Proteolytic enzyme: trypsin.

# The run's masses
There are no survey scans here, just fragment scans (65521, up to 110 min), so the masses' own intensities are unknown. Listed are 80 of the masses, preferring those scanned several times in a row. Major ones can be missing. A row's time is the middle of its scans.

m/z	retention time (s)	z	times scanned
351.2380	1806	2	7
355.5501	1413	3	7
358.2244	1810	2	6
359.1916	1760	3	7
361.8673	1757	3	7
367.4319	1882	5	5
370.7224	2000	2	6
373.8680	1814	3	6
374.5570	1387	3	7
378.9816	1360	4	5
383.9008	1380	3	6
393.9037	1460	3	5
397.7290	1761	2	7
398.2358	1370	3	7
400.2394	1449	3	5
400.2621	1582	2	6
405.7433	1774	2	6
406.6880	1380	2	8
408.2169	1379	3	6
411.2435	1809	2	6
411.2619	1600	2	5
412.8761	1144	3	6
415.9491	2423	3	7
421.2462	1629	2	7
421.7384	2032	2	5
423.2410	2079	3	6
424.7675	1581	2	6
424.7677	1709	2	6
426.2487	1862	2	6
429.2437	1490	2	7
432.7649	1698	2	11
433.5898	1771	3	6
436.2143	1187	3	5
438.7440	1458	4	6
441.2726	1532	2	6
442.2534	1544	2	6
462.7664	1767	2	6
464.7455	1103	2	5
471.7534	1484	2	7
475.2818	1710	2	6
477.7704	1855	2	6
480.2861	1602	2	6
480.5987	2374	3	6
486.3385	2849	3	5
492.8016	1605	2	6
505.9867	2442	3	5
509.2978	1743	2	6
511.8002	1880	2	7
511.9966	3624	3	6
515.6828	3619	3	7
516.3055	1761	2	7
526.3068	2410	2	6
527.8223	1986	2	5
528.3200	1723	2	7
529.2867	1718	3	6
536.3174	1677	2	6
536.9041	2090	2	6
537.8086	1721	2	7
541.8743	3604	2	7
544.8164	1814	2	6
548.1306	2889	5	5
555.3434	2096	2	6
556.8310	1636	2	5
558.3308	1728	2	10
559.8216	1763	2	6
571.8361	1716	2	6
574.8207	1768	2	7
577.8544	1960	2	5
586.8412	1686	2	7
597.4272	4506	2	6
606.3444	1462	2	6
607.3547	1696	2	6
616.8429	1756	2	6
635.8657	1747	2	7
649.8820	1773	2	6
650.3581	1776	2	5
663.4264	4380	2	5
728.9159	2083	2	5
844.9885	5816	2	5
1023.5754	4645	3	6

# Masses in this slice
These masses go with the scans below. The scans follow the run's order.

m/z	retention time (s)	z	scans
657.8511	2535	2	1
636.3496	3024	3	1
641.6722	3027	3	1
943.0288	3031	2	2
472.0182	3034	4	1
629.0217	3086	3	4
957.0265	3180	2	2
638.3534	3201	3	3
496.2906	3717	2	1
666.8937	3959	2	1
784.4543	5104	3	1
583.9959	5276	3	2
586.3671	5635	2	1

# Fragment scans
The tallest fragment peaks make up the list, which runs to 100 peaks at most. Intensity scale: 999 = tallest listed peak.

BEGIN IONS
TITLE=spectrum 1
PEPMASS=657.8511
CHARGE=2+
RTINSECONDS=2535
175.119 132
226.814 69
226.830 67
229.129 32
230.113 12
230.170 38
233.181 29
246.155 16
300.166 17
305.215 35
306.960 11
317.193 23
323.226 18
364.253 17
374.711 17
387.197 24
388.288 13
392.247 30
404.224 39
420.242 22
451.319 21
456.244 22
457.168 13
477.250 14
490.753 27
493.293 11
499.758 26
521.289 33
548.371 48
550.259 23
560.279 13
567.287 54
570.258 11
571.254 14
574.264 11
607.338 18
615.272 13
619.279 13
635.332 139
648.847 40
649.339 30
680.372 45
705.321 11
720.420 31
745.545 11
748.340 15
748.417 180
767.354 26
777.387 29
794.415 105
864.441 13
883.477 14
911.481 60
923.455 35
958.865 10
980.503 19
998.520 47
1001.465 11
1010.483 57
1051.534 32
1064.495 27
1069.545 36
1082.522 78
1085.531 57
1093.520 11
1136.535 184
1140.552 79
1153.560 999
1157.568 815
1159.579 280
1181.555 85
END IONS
Peak labels:
175.119: y1
229.129: y2-NH3
230.113: int. SAA
246.155: y2
300.166: y3-NH3
305.215: cleaved tag
317.193: y3
364.253: a1
387.197: y4-NH3
392.247: b1
404.224: y4
493.293: a2
521.289: b2
550.259: y5-NH3
567.287: y5
607.338: a3
635.332: b3
648.847: parent-H2O(2+)
649.339: parent-NH3(2+)
680.372: y6
720.420: a4
748.417: b4
777.387: y7-NH3
794.415: y7
911.481: b5
923.455: y8
980.503: b6-H2O
998.520: b6
1051.534: b7-H2O
1069.545: b7
Proposed peptide: [+304.2071]-SENLYSAAR (0.99)

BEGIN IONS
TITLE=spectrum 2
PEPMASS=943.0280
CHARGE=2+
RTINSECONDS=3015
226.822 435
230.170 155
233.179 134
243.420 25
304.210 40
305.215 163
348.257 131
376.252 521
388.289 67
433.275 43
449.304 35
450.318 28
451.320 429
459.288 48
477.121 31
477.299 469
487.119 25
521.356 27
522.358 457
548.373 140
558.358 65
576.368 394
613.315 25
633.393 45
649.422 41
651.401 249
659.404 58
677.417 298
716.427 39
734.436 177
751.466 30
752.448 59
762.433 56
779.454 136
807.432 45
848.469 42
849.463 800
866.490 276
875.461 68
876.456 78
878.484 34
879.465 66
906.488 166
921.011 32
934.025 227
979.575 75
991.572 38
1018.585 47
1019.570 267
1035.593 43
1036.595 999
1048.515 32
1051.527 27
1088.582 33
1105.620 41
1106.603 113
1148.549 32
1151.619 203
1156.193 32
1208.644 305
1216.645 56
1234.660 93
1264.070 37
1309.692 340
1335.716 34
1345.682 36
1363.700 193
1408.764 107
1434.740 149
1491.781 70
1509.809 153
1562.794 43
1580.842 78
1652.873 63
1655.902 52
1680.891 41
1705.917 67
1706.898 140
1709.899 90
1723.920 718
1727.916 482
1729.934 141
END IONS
Peak labels:
305.215: cleaved tag
348.257: a1
376.252: b1
449.304: a2
451.320: y1
459.288: b2-H2O
477.299: b2
522.358: y2
548.373: a3
558.358: b3-H2O
576.368: b3
633.393: y3-H2O
649.422: a4
651.401: y3
659.404: b4-H2O
677.417: b4
716.427: b5-H2O
734.436: b5
762.433: y4-NH3
779.454: y4
849.463: b6
866.490: y5
906.488: b7
934.025: parent-H2O(2+)
979.575: y6
991.572: a8
1018.585: y7-H2O
1019.570: b8
1036.595: y7
1088.582: b9-H2O
1106.603: b9
1151.619: y8
1208.644: y9
1216.645: b10-H2O
1234.660: b10
1309.692: y10
1335.716: a11
1345.682: b11-H2O
1363.700: b11
1408.764: y11
1434.740: b12
1509.809: y12
Proposed peptide: [+304.2071]-ATVTGDGLSQEAK[+304.2071] (0.99)

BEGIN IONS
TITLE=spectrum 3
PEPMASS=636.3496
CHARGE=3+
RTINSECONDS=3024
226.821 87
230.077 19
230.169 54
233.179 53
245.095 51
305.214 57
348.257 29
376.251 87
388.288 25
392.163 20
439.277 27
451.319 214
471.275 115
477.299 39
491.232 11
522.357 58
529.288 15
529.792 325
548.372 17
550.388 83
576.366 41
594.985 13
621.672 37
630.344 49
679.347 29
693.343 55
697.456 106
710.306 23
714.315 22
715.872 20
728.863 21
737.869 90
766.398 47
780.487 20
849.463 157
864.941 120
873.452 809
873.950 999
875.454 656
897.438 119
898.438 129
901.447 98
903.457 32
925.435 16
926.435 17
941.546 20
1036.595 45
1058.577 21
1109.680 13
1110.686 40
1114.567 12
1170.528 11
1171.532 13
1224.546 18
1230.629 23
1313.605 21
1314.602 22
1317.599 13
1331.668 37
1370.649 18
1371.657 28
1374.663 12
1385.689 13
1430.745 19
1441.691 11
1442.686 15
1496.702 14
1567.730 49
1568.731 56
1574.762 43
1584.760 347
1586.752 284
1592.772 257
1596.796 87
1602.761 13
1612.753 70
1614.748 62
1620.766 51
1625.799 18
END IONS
Against scan 2, the neutral mass is about 21.99 Da heavier. Recurring here: scan 2's b1, b2, b3, b6, y1 and y2. Moved by the same mass: scan 2's b11 to 1385.689, y7 to 1058.577, y9 to 1230.629, y10 to 1331.668, y11 to 1430.745.
Peak labels:
305.214: cleaved tag
348.257: a1
376.251: b1
451.319: y1
477.299: b2
522.357: y2
529.792: y7(2+)
548.372: a3
576.366: b3
630.344: parent-H2O(3+)
715.872: y11(2+)
766.398: y12(2+)
849.463: b6
1058.577: y7
1230.629: y9
1331.668: y10
1385.689: b11
1430.745: y11
Proposed peptide: [+304.2071]-ATVTGDGLSQEAK[+304.2071] plus a sodium ion in place of a proton (+21.982 Da), site not determined (0.90)

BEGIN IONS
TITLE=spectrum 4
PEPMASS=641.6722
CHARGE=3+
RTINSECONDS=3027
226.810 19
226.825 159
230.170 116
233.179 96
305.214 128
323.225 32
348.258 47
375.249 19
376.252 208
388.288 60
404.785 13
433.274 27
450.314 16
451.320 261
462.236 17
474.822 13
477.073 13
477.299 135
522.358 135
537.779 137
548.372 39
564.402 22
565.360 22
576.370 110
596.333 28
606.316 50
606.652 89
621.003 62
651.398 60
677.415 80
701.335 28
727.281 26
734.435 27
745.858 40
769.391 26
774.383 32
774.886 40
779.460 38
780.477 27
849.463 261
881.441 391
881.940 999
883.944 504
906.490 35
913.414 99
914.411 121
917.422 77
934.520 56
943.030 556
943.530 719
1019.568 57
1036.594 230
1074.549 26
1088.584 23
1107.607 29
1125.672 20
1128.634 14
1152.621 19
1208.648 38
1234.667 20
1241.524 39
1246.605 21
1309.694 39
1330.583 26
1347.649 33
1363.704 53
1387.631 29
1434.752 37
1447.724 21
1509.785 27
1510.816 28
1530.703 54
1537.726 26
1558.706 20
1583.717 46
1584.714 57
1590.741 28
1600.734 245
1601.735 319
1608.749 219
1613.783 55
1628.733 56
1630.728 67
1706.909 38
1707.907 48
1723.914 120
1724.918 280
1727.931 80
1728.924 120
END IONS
Against scan 2, the neutral mass is about 37.95 Da heavier. Recurring here: that scan's b4, b5, b6, b7, b8, b10, y1 and y2. Moved by the same mass: scan 2's y7 to 1074.549, y9 to 1246.605, y10 to 1347.649.
Peak labels:
305.214: cleaved tag
348.258: a1
376.252: b1
451.320: y1
477.299: b2
522.358: y2
537.779: y7(2+)
548.372: a3
576.370: b3
677.415: b4
734.435: b5
774.383: y12(2+)
774.886: y12(2+)+i
849.463: b6
906.490: b7
1019.568: b8
1074.549: y7
1088.584: b9-H2O
1234.667: b10
1246.605: y9
1347.649: y10
Proposed peptide: [+304.2071]-ATVTGDGLSQEAK[+304.2071] with a calcium ion in place of two protons (+37.947 Da) (unlocalised) (0.90)

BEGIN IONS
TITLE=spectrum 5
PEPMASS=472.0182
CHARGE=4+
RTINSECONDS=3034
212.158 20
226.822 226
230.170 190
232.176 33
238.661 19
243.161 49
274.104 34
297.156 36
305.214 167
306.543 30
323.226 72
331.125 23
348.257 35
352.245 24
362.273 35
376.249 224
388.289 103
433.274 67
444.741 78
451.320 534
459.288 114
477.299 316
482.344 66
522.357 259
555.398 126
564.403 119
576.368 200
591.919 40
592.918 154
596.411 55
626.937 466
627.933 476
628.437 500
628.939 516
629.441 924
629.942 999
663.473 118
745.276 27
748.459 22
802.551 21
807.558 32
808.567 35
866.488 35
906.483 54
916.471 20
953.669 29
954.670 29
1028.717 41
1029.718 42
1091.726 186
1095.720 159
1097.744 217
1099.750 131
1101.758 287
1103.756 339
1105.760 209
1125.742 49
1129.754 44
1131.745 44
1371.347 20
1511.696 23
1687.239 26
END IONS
Same neutral mass as scan 2, at another charge and at about the same time. The peaks in common include that scan's b1, b2, b3, b7, y1, y2 and y5.
Peak labels:
305.214: cleaved tag
348.257: a1
376.249: b1
451.320: y1
459.288: b2-H2O
477.299: b2
522.357: y2
576.368: b3
866.488: y5
906.483: b7
Proposed peptide: [+304.2071]-ATVTGDGLSQEAK[+304.2071] (0.99)

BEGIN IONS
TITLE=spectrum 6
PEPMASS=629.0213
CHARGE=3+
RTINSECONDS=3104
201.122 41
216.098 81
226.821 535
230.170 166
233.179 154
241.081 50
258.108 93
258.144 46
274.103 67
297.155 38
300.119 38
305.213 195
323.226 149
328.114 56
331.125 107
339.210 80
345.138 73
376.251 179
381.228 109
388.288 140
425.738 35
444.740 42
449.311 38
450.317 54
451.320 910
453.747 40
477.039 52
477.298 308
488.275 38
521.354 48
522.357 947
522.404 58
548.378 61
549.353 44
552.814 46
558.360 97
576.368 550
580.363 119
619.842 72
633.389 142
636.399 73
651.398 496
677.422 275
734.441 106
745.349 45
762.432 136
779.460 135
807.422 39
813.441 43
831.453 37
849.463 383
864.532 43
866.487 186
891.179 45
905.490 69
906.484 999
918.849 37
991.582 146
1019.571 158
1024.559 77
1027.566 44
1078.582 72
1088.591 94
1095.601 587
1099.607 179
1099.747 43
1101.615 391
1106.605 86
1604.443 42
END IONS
The same neutral mass as scan 2, in a different charge state. Shared peaks include scan 2's b7, b8, b9, y1, y2, y3, y4 and y5.
Peak labels:
201.122: int. TV
216.098: int. SQ
258.108: int. QE
258.144: int. VTG
274.103: int. TGD
305.213: cleaved tag
331.125: int. TGDG
345.138: int. SQE
376.251: b1
381.228: y4-H2O(2+)
449.311: a2
451.320: y1
477.298: b2
522.357: y2
548.378: a3
558.360: b3-H2O
576.368: b3
633.389: y3-H2O
651.398: y3
677.422: b4
734.441: b5
762.432: y4-NH3
779.460: y4
831.453: b6-H2O
849.463: b6
866.487: y5
906.484: b7
1019.571: b8
1088.591: b9-H2O
1106.605: b9
Proposed peptide: [+304.2071]-ATVTGDGLSQEAK[+304.2071] (0.99)

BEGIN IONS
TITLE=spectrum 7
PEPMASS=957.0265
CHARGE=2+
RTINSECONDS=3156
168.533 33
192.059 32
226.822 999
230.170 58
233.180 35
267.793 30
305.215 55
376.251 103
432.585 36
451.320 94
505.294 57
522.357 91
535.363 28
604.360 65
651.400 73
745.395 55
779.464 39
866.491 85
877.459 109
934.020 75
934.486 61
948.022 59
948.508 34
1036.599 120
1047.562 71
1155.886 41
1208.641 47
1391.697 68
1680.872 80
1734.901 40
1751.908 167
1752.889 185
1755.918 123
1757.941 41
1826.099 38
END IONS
Relative to scan 5, this peptide measures about 27.99 Da heavier. Recurring here: scan 5's b1, y1, y2 and y5. Shifted by that mass: that scan's b2 to 505.294, b3 to 604.360, b7 to 934.486.
Peak labels:
305.215: cleaved tag
376.251: b1
451.320: y1
505.294: b2
522.357: y2
604.360: b3
651.400: y3
779.464: y4
866.491: y5
877.459: b6
934.486: b7
948.022: parent-H2O(2+)
948.508: parent-NH3(2+)
1036.599: y7
1047.562: b8
1208.641: y9
1391.697: b11
Proposed peptide: [+304.2071]-AT[+27.9949]VTGDGLSQEAK[+304.2071] (0.90)

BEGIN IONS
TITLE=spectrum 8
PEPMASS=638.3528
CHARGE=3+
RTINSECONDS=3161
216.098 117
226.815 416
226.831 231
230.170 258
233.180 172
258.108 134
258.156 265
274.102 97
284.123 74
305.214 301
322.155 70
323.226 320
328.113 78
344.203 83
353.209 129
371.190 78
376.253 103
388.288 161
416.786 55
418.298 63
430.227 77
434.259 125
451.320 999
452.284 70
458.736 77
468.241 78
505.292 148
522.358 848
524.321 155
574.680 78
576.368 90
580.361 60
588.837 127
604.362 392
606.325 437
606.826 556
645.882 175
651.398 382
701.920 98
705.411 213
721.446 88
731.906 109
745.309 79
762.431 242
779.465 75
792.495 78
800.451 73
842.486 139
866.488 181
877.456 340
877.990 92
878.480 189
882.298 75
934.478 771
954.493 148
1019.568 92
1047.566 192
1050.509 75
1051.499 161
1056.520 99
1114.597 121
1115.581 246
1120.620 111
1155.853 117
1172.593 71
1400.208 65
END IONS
Same neutral mass as scan 7, at another charge and at about the same time. The peaks in common include that scan's b6, b7, b8, y1, y2, y3, y4 and y5.
Peak labels:
216.098: int. SQ
258.108: int. QE
274.102: int. TGD
305.214: cleaved tag
376.253: b1
451.320: y1
505.292: b2
522.358: y2
576.368: a3
604.362: b3
651.398: y3
705.411: b4
762.431: b5
779.465: y4
866.488: y5
877.456: b6
934.478: b7
1019.568: y7-NH3
1047.566: b8
Proposed peptide: [+304.2071]-AT[+27.9949]VTGDGLSQEAK[+304.2071] (0.90)

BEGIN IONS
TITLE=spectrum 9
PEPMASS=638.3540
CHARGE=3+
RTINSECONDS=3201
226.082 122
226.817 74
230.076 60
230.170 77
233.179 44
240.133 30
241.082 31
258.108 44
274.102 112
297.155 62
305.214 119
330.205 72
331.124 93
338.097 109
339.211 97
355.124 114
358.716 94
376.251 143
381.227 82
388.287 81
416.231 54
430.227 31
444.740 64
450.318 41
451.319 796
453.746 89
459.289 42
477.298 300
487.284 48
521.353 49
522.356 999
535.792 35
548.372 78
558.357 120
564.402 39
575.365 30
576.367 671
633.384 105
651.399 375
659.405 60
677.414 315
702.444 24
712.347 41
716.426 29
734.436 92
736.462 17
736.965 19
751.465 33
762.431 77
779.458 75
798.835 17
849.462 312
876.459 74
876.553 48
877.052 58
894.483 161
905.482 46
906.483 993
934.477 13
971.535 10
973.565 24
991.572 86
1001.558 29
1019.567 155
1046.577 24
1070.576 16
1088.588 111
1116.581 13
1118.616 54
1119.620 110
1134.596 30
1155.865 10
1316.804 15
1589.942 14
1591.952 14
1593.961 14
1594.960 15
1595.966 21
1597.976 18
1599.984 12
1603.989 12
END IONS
The same neutral mass as scan 7, at another charge. A modification may sit on another residue here, which would move the fragments between the two sites. Recurring here: scan 7's b1, y1, y2, y3 and y4.
Peak labels:
230.076: int. GDG
258.108: int. QE
274.102: int. TGD
305.214: cleaved tag
331.124: int. TGDG
376.251: b1
381.227: y4-H2O(2+)
451.319: y1
459.289: b2-H2O
477.298: b2
522.356: y2
548.372: a3
558.357: b3-H2O
576.367: b3
633.384: y3-H2O
651.399: y3
659.405: b4-H2O
677.414: b4
716.426: b5-H2O
734.436: b5
762.431: y4-NH3
779.458: y4
849.462: b6
894.483: y5
906.483: b7
991.572: a8
1001.558: b8-H2O
1019.567: b8
1046.577: y7-H2O
1116.581: b9-H2O
1134.596: b9
Proposed peptide: [+304.2071]-ATVTGDGLS[+27.9949]QEAK[+304.2071] (0.90)

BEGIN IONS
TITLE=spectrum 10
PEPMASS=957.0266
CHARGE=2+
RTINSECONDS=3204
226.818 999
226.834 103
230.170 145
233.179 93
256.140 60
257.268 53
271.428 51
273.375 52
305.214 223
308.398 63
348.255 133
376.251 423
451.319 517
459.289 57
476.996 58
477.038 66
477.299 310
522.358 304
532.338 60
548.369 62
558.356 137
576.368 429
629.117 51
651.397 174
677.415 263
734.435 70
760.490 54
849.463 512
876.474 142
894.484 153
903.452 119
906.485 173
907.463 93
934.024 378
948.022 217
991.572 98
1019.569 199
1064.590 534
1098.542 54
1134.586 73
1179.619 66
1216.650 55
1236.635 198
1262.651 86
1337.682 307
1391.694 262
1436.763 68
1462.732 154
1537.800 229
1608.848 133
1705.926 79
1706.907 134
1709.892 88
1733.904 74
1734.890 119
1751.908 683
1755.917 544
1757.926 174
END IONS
The same precursor as scan 7. A modification may sit on another residue here, which would move the fragments between the two sites. Recurring here: that scan's b1, b11, y1, y2 and y3.
Peak labels:
305.214: cleaved tag
348.255: a1
376.251: b1
451.319: y1
459.289: b2-H2O
477.299: b2
522.358: y2
548.369: a3
558.356: b3-H2O
576.368: b3
651.397: y3
677.415: b4
734.435: b5
849.463: b6
876.474: y5-H2O
894.484: y5
906.485: b7
948.022: parent-H2O(2+)
991.572: a8
1019.569: b8
1064.590: y7
1134.586: b9
1179.619: y8
1236.635: y9
1262.651: b10
1337.682: y10
1391.694: b11
1436.763: y11
1462.732: b12
1537.800: y12
Proposed peptide: [+304.2071]-ATVTGDGLS[+27.9949]QEAK[+304.2071] (0.90)

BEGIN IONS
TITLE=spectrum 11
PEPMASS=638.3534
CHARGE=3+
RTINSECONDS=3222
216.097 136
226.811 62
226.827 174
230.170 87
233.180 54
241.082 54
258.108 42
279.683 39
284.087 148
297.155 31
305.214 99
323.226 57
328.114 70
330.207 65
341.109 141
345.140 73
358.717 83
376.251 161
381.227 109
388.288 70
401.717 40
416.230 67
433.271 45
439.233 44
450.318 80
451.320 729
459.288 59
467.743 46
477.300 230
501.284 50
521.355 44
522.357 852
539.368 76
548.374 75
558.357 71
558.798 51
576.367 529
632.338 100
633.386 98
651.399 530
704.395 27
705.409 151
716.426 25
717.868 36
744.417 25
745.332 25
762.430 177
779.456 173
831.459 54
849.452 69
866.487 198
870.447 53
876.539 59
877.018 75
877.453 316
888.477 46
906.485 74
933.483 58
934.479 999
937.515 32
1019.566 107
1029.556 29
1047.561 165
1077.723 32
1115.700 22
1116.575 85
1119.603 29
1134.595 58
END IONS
Same neutral mass as scan 7, in a different charge state. A modification may sit on another residue here, which would move the fragments between the two sites. Shared peaks include scan 7's b6, b7, b8, y1, y2, y3, y4 and y5.
Peak labels:
216.097: int. SQ
258.108: int. QE
305.214: cleaved tag
345.140: int. SQE
376.251: b1
381.227: y4-H2O(2+)
451.320: y1
459.288: b2-H2O
477.300: b2
522.357: y2
548.374: a3
558.357: b3-H2O
576.367: b3
633.386: y3-H2O
651.399: y3
705.409: b4
744.417: b5-H2O
762.430: b5
779.456: y4
866.487: y5
877.453: b6
906.485: a7
934.479: b7
1019.566: y7-NH3
1029.556: b8-H2O
1047.561: b8
1116.575: b9-H2O
1134.595: b9
Proposed peptide: [+304.2071]-ATVT[+27.9949]GDGLSQEAK[+304.2071] (0.90)

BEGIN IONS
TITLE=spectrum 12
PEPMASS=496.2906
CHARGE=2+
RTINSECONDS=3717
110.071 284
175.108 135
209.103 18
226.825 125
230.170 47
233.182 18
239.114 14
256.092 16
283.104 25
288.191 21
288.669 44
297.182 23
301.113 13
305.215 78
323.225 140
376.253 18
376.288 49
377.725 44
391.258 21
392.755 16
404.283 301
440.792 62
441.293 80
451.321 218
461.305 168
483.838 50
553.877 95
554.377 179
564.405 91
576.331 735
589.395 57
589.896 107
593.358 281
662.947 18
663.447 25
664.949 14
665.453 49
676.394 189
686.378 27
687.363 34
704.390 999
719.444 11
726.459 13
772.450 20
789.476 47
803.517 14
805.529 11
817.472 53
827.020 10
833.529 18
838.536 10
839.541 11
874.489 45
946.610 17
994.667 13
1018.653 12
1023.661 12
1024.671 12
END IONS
Peak labels:
175.108: y2
288.191: y3
301.113: int. GDQ
305.215: cleaved tag
376.288: a1
404.283: b1
461.305: b2
576.331: b3
676.394: a4
686.378: b4-H2O
687.363: b4-NH3
704.390: b4
789.476: a5
817.472: b5
874.489: b6
Proposed peptide: [+304.2071]-VGDQLGV (0.99)

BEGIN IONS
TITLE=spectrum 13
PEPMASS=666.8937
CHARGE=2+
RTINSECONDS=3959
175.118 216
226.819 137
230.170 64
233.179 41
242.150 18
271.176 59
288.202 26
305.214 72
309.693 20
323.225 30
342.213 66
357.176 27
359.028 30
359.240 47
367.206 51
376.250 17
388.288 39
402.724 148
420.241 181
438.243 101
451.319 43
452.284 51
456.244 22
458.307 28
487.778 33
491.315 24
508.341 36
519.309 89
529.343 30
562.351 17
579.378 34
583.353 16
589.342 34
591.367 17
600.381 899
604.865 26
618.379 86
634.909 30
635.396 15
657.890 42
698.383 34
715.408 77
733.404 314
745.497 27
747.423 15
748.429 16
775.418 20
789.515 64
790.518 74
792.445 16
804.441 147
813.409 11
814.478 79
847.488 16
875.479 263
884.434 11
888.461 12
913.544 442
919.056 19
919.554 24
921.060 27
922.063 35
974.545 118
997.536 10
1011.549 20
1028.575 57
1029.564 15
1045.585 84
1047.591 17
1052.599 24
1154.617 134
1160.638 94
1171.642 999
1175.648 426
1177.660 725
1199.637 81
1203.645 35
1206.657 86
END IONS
Peak labels:
175.118: y1
242.150: int. AAV
271.176: y2-NH3
288.202: y2
305.214: cleaved tag
342.213: y3-NH3
357.176: int. VDAA
359.240: y3
420.241: b1
458.307: y4
491.315: a2
519.309: b2
529.343: y5
583.353: y6-NH3
600.381: y6
618.379: b3
657.890: parent-H2O(2+)
698.383: y7-NH3
715.408: y7
733.404: b4
804.441: b5
814.478: y8
847.488: a6
875.479: b6
913.544: y9
974.545: b7
1045.585: b8
Proposed peptide: [+304.2071]-DVVDAAVALR (0.99)

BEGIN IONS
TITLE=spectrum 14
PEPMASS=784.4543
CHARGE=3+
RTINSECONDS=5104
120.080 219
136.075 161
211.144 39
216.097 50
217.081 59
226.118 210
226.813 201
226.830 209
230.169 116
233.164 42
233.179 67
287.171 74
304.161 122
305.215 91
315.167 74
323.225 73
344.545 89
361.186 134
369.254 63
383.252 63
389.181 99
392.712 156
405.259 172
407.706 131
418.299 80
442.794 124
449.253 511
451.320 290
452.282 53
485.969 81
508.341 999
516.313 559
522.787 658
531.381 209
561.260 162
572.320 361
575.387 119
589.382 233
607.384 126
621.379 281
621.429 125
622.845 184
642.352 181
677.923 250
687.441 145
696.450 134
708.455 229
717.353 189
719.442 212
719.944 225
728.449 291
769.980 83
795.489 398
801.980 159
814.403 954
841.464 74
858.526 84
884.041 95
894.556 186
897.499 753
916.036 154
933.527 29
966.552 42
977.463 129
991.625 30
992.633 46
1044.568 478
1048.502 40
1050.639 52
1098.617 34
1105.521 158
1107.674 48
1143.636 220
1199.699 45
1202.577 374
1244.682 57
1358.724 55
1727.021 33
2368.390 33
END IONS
Peak labels:
120.080: immonium F
136.075: immonium Y
216.097: int. TGG
305.215: cleaved tag
315.167: int. VTGG
451.320: y1
508.341: y2
621.429: y3
708.455: y4
795.489: y5
894.556: y6
897.499: b5
1044.568: b6
1050.639: y8
1107.674: y9
1143.636: b7
1244.682: b8
1358.724: b10
Proposed peptide: [+304.2071]-TTNYIFVTGGVVSSLGK[+304.2071] (0.99)

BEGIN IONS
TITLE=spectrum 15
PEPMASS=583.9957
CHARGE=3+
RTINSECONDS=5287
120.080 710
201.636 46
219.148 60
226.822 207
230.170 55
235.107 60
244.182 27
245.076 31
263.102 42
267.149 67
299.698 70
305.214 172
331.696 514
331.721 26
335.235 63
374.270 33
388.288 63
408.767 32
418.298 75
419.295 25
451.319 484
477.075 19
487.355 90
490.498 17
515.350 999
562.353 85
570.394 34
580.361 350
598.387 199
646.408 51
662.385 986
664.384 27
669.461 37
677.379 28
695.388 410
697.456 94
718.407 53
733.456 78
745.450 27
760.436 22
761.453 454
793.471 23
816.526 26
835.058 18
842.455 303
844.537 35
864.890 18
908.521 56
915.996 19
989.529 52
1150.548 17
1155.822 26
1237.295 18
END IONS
Peak labels: -
Proposed peptide: unassigned

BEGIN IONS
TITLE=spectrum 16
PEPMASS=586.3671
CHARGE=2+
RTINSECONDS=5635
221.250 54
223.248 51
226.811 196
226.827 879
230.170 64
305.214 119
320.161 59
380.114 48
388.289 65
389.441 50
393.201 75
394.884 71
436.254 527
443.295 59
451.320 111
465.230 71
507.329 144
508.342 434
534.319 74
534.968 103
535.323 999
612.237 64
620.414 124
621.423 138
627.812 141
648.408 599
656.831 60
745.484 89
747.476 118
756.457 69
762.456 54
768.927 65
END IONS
Peak labels: -
Proposed peptide: no peptide assigned

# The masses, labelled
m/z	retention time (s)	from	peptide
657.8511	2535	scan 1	[+304.2071]-SENLYSAAR
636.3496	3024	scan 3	[+304.2071]-ATVTGDGLSQEAK[+304.2071] and a sodium ion in place of a proton (+21.982 Da), position not fixed by the fragments
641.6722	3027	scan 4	[+304.2071]-ATVTGDGLSQEAK[+304.2071] with a calcium ion in place of two protons (+37.947 Da) (unlocalised)
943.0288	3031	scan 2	[+304.2071]-ATVTGDGLSQEAK[+304.2071]
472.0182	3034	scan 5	[+304.2071]-ATVTGDGLSQEAK[+304.2071]
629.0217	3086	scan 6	[+304.2071]-ATVTGDGLSQEAK[+304.2071]
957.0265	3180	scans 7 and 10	[+304.2071]-AT[+27.9949]VTGDGLSQEAK[+304.2071]
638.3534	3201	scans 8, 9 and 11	[+304.2071]-ATVTGDGLS[+27.9949]QEAK[+304.2071]
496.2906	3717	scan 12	[+304.2071]-VGDQLGV
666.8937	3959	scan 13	[+304.2071]-DVVDAAVALR
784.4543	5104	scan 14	[+304.2071]-TTNYIFVTGGVVSSLGK[+304.2071]
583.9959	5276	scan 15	no label
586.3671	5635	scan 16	no label